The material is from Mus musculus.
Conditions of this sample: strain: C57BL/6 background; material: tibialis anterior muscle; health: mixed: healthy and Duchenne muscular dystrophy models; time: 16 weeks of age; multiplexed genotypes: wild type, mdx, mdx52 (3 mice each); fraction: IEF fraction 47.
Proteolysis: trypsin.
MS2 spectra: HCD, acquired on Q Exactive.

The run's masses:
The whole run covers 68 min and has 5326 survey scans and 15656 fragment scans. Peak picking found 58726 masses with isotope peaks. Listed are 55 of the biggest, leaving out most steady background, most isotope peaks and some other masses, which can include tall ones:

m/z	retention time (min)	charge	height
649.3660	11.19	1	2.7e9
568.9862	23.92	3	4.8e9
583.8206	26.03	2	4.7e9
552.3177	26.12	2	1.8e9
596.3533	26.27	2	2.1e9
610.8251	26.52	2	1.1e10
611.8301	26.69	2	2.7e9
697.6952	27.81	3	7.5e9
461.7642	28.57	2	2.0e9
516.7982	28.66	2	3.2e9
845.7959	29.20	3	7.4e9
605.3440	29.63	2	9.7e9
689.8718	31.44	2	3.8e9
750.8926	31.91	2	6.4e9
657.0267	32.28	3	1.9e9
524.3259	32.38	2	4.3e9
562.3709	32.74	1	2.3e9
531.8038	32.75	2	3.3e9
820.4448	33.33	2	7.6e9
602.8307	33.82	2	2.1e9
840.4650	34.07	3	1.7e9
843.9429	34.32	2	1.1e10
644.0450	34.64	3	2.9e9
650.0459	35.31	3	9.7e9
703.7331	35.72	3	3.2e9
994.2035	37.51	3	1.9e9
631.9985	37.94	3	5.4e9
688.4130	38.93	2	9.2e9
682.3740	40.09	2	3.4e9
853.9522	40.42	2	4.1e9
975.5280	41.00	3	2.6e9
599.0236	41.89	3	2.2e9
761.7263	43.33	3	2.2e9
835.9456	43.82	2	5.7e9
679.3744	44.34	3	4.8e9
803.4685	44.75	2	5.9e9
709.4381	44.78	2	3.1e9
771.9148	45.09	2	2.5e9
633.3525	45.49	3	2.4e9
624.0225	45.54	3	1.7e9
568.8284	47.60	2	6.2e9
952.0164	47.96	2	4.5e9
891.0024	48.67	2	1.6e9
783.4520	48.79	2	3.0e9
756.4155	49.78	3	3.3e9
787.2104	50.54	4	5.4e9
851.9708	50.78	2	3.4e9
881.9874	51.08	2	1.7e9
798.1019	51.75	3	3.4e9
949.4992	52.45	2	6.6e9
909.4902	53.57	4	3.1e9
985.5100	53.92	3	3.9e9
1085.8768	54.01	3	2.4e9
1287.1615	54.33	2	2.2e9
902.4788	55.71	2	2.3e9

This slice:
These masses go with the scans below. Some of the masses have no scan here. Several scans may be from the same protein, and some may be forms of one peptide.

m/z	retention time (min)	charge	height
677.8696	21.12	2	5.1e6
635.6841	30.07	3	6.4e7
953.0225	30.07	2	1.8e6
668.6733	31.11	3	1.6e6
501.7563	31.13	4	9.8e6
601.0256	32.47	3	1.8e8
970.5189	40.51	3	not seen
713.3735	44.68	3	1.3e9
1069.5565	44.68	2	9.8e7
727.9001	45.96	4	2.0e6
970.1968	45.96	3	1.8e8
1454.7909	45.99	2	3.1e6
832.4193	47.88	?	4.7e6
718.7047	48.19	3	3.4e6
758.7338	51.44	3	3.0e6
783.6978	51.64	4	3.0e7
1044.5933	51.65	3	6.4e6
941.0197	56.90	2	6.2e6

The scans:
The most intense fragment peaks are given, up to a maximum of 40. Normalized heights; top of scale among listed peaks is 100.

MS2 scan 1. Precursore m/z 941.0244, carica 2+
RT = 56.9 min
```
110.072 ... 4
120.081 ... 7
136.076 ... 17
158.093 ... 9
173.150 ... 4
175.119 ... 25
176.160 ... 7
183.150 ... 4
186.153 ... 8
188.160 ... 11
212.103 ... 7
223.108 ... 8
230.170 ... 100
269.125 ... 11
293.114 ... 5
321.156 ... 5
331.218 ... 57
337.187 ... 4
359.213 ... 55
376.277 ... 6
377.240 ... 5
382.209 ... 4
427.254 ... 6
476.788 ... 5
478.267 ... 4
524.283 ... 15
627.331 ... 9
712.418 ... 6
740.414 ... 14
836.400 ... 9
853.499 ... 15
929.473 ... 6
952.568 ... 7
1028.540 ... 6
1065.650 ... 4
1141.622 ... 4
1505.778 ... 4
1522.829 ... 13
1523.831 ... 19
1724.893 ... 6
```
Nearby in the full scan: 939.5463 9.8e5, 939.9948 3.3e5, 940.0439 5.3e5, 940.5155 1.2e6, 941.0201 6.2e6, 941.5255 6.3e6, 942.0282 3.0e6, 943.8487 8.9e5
Candidates: {"(tmt)-EPNGLIVLYEVSYR": 0.99}
What each peak is: {"imm(Y)": 136.076, "y1-17": 158.093, "y1": 175.119, "internal PN": 212.103, "whole tag": 230.170, "internal PNG": 269.125, "internal YE": 293.114, "y2-17": 321.156, "a1": 331.218, "b1": 359.213, "internal PNGL": 382.209, "y4": 524.283, "b4": 627.331, "a5": 712.418, "b5": 740.414, "b6": 853.499, "y7": 929.473, "b7": 952.568, "y8": 1028.540, "b8": 1065.650, "y9": 1141.622, "y13": 1522.829, "y13 13C": 1523.831}

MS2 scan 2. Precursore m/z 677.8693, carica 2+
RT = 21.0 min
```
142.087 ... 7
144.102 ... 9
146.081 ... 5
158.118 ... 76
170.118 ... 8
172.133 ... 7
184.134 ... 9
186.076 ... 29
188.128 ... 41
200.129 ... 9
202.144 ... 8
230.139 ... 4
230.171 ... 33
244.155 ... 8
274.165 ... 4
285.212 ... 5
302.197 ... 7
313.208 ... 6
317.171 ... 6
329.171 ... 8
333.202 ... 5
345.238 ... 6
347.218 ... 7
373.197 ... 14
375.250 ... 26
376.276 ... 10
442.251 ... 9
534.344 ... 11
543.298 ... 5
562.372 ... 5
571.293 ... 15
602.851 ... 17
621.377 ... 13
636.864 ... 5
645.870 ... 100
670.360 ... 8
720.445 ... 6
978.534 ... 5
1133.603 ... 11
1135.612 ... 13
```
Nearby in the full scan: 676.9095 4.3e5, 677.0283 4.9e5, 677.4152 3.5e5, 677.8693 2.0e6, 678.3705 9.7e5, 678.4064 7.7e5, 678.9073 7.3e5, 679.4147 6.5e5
Candidates: {"(tmt)-M(ox)EEVSGTK(tmt)": 0.90}
What each peak is: {"whole tag": 230.171, "y1": 376.276, "b2-64": 442.251, "y3": 534.344, "b3-64": 571.293, "y4": 621.377, "precursor-64^2+": 645.870, "b4-64": 670.360, "y5": 720.445, "y7": 978.534}

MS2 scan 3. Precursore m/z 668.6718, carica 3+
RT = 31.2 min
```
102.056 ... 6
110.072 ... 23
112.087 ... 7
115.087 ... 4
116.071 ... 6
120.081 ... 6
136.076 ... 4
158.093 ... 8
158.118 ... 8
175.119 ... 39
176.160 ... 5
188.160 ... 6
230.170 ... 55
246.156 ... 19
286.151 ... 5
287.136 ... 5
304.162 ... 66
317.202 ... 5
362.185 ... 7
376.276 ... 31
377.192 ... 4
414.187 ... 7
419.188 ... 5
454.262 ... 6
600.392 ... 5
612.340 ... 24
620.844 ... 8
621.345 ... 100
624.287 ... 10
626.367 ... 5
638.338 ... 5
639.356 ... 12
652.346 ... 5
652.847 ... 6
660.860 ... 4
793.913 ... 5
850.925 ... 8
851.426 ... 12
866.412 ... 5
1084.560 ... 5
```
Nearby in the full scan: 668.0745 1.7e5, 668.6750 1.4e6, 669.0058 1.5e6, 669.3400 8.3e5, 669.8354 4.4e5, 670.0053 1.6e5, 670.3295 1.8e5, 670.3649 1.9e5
Candidates: {"(tmt)-SHEGTFEAIRLDDER": 0.85, "something else": 0.15}
What each peak is: {"imm(E)": 102.056, "imm(H)": 110.072, "imm(R-17)": 112.087, "imm(F)": 120.081, "y1-17": 158.093, "y1": 175.119, "whole tag": 230.170, "y2-18": 286.151, "y2-17": 287.136, "y2": 304.162, "b1": 317.202, "b5-18^2+": 362.185, "y3": 419.188, "b2": 454.262, "b13^2+": 850.925, "b13^2+ 13C": 851.426}

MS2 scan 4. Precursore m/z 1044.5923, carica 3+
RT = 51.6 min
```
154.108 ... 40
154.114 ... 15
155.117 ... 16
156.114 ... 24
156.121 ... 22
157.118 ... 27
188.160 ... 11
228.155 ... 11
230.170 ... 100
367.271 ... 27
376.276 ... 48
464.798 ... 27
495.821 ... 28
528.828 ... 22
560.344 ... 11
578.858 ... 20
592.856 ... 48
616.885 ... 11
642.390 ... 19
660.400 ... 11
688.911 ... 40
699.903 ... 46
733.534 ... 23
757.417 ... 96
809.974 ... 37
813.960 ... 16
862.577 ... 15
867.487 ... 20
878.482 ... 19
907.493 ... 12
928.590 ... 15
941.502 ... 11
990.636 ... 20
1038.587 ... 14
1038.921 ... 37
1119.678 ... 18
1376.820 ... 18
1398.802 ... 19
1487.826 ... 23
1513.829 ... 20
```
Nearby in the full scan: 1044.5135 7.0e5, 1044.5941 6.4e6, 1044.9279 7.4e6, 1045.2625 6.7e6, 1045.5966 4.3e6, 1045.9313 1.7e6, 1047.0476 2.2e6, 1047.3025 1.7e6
Candidates: {"INVK(tmt)LEQQTDDLEGSLEQEK(tmt)K(tmt)": 0.90}
What each peak is: {"whole tag": 230.170, "y2^2+": 367.271, "y1": 376.276, "y4^2+": 495.821, "y5^2+": 560.344, "y6^2+": 616.885, "y7^2+": 660.400, "y8^2+": 688.911, "y2": 733.534, "y10^2+": 809.974, "y3": 862.577, "y11^2+": 867.487, "y4": 990.636, "precursor-18^3+": 1038.587, "precursor-17^3+": 1038.921, "y5": 1119.678, "y8": 1376.820}

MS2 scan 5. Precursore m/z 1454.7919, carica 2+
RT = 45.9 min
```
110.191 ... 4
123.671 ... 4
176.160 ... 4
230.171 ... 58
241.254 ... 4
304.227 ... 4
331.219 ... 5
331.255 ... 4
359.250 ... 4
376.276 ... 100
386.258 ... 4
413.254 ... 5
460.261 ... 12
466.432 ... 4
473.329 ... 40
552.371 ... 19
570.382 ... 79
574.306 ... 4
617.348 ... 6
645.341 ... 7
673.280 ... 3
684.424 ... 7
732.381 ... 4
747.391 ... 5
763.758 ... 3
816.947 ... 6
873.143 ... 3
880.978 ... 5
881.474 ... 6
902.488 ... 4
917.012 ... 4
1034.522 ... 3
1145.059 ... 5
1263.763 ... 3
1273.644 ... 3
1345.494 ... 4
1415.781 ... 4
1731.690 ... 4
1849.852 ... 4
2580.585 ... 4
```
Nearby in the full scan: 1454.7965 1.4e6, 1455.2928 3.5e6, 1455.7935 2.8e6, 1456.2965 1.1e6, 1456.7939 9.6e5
Candidates: {"(tmt)-TEGGATVTVK(tmt)DDQVFSMNPPK(tmt)": 0.99}
What each peak is: {"whole tag": 230.171, "b1": 331.219, "y1-17": 359.250, "y1": 376.276, "b2": 460.261, "y2": 473.329, "y3-18": 552.371, "y3": 570.382, "b4": 574.306, "a5": 617.348, "b5": 645.341, "y4": 684.424, "b12^2+": 816.947, "b13^2+": 880.978, "b13^2+ 13C": 881.474}

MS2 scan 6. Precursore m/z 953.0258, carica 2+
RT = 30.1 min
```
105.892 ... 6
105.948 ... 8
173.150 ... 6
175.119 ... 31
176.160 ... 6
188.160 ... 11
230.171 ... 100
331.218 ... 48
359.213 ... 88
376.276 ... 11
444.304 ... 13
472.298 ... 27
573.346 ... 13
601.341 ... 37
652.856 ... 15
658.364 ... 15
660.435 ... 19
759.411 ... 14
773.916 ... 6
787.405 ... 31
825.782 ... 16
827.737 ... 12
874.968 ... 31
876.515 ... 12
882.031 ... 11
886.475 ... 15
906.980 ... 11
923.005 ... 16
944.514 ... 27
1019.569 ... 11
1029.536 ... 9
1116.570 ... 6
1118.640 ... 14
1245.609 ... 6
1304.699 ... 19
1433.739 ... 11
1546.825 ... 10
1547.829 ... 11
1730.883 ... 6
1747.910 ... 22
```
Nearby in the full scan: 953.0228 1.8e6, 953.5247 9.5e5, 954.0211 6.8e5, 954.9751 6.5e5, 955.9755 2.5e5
Candidates: {"(tmt)-ELESELDAEQK(tmt)R": 0.95}
What each peak is: {"y1": 175.119, "whole tag": 230.171, "a1": 331.218, "b1": 359.213, "a2": 444.304, "b2": 472.298, "a3": 573.346, "b3": 601.341, "y9^2+": 652.856, "y3": 660.435, "y11^2+": 773.916, "precursor-17^2+": 944.514, "b8": 1116.570, "b9": 1245.609, "y9": 1304.699, "y10": 1433.739, "y11": 1546.825, "y11 13C": 1547.829}

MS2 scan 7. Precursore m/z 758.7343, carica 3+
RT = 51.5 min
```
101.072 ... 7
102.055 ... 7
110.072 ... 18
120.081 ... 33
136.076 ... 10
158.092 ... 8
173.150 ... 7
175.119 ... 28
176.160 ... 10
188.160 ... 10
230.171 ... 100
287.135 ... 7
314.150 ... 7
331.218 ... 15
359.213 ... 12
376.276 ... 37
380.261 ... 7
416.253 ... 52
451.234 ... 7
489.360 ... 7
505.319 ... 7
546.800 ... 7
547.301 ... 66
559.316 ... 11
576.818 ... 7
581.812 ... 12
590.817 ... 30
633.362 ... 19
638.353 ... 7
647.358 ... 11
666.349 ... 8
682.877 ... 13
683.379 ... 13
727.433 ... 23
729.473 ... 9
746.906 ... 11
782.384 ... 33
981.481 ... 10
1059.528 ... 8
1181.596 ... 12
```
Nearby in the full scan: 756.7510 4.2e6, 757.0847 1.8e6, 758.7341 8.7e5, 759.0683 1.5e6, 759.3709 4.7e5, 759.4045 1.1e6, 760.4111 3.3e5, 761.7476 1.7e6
Candidates: unknown

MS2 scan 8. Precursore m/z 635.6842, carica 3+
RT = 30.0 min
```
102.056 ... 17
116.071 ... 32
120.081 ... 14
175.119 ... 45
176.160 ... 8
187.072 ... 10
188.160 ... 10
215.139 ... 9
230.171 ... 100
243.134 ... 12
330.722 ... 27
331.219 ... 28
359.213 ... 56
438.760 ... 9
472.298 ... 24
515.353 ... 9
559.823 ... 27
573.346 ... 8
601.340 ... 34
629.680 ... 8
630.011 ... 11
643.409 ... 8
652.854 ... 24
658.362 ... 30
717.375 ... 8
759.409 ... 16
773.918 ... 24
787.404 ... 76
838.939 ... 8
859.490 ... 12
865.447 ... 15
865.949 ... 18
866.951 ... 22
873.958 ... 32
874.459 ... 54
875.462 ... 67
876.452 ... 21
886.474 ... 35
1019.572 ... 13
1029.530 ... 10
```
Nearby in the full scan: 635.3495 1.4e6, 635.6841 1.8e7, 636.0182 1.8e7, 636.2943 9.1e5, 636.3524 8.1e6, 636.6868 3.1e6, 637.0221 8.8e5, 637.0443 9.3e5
Same neutral mass as scan 6, in a different charge state and at about the same time. Recurring here: that scan's b1, b2, b3, y1, y9^2+ and y11^2+.
Candidates: {"(tmt)-ELESELDAEQK(tmt)R": 0.90}
What each peak is: {"imm(E)": 102.056, "y1": 175.119, "whole tag": 230.171, "y3^2+": 330.722, "a1": 331.219, "b1": 359.213, "b2": 472.298, "y2-17": 515.353, "a3": 573.346, "b3": 601.340, "precursor-18^3+": 629.680, "precursor-17^3+": 630.011, "y3-17": 643.409, "y9^2+": 652.854, "y10^2+": 717.375, "y11^2+": 773.918}

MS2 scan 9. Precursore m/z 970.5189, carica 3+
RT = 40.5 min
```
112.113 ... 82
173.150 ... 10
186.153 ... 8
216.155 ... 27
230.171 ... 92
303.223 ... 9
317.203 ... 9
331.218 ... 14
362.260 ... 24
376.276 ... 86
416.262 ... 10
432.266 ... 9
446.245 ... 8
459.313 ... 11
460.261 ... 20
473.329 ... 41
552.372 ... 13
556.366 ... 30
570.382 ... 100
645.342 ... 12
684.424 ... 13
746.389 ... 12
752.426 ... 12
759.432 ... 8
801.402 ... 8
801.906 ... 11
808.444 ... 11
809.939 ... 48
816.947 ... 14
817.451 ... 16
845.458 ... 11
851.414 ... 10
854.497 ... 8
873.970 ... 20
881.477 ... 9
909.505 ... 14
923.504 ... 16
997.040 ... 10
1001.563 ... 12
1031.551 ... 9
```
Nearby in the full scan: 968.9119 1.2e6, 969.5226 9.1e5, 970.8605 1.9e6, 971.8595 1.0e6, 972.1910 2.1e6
Against scan 5, this peptide measures about 0.97 Da heavier. Recurring here: scan 5's b1, b2, b5, b12^2+, y1, y2, y3 and y4. Moved by the same mass, divided by the ion's charge: scan 5's b13^2+ to 881.477.
Candidates: {"(tmt)-TEGGATVTVK(tmt)DDQ(deam)VFSMNPPK(tmt)": 0.75, "(tmt)-TEGGATVTVK(tmt)DDQVFSMNPPK(tmt) selected as M+1": 0.10, "something else": 0.15}
What each peak is for the leading candidate: {"whole tag": 230.171, "a1": 303.223, "b1": 331.218, "y1": 376.276, "a2": 432.266, "b2": 460.261, "y2": 473.329, "y3-18": 552.372, "y3": 570.382, "b5": 645.342, "y4": 684.424, "b6": 746.389, "b11^2+": 759.432, "b12^2+": 816.947, "b12^2+ 13C": 817.451, "b7": 845.458, "b13^2+": 881.477, "y7-18": 1031.551}

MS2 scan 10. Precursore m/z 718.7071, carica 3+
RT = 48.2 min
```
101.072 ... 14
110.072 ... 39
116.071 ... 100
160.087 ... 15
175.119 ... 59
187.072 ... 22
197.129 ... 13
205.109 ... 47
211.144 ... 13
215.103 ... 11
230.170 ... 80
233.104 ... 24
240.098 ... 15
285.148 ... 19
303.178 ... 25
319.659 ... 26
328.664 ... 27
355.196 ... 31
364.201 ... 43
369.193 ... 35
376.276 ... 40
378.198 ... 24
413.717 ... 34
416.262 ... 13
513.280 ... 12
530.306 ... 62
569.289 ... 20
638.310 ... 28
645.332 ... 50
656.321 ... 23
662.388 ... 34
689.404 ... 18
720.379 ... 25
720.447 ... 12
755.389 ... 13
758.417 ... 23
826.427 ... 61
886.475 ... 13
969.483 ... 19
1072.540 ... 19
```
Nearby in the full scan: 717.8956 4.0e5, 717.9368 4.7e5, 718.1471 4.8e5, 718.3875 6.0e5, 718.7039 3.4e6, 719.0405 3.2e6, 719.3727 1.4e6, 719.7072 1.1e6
Candidates: {"(tmt)-H(ox)ADTVAELGEQIDNLQR": 0.70, "something else": 0.30}
What each peak is: {"imm(Q)": 101.072, "imm(H)": 110.072, "y1": 175.119, "whole tag": 230.170, "b3^2+": 285.148, "y2": 303.178, "y3": 416.262, "y4-17": 513.280, "y4": 530.306, "b3": 569.289, "y5": 645.332, "b12^2+": 755.389, "y6": 758.417, "y7": 886.475, "b7": 969.483, "y9": 1072.540}

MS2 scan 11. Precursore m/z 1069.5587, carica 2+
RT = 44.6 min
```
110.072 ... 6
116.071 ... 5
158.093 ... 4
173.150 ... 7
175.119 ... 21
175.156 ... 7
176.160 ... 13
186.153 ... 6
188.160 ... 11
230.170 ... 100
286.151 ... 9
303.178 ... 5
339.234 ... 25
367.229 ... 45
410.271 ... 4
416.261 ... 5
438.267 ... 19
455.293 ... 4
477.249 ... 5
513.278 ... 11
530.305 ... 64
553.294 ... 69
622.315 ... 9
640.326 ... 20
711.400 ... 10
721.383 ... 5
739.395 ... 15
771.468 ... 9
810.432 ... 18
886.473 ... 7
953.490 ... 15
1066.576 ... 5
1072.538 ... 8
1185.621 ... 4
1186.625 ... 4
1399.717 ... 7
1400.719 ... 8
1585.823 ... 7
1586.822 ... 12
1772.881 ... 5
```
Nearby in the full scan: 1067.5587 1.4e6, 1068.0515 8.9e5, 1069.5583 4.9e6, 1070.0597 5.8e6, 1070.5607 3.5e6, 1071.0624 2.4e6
Candidates: {"(tmt)-HADTVAELGEQIDNLQR": 0.99}
What each peak is: {"imm(H)": 110.072, "y1-17": 158.093, "y1": 175.119, "whole tag": 230.170, "y2-17": 286.151, "y2": 303.178, "a1": 339.234, "b1": 367.229, "a2": 410.271, "y3": 416.261, "b2": 438.267, "y4-17": 513.278, "y4": 530.305, "b3": 553.294, "y7": 886.473, "b7": 953.490, "b8": 1066.576, "y9": 1072.538, "y10": 1185.621, "y10 13C": 1186.625, "y14": 1585.823, "y14 13C": 1586.822}

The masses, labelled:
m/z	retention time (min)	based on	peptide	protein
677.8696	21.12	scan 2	(tmt)-M(ox)EEVSGTK(tmt)	Insr
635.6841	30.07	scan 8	(tmt)-ELESELDAEQK(tmt)R	a variant or close relative of Myh4
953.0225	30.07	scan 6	(tmt)-ELESELDAEQK(tmt)R	a variant or close relative of Myh4
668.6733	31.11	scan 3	(tmt)-SHEGTFEAIRLDDER	Col6a2
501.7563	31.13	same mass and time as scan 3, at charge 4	(tmt)-SHEGTFEAIRLDDER	Col6a2
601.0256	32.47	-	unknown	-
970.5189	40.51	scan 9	(tmt)-TEGGATVTVK(tmt)DDQ(deam)VFSMNPPK(tmt) (uncertain)	Myh4
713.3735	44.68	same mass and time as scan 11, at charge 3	(tmt)-HADTVAELGEQIDNLQR	a variant or close relative of Myh4
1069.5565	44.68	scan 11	(tmt)-HADTVAELGEQIDNLQR	a variant or close relative of Myh4
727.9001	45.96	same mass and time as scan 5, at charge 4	(tmt)-TEGGATVTVK(tmt)DDQVFSMNPPK(tmt)	Myh4
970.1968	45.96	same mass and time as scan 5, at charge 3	(tmt)-TEGGATVTVK(tmt)DDQVFSMNPPK(tmt)	Myh4
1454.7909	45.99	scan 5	(tmt)-TEGGATVTVK(tmt)DDQVFSMNPPK(tmt)	Myh4
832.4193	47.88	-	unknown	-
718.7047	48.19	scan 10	(tmt)-H(ox)ADTVAELGEQIDNLQR (uncertain)	a variant or close relative of Myh4, if the peptide is right
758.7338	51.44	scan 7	unknown	-
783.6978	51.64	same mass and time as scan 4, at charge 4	INVK(tmt)LEQQTDDLEGSLEQEK(tmt)K(tmt)	a variant or close relative of Myh4
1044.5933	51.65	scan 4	INVK(tmt)LEQQTDDLEGSLEQEK(tmt)K(tmt)	a variant or close relative of Myh4
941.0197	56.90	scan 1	(tmt)-EPNGLIVLYEVSYR	Insr

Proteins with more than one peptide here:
- Scans 1 and 2: 2 peptides of Insulin receptor (Insr, P15208). These scans cover residues 469-476 and 866-879 of its 1372 residues.
- Scans 4, 5, 6, 8, 9 and 11: 4 peptides of Myosin-4 (Myh4, Q5SX39) or of its close relatives. Scan 10 may belong here too.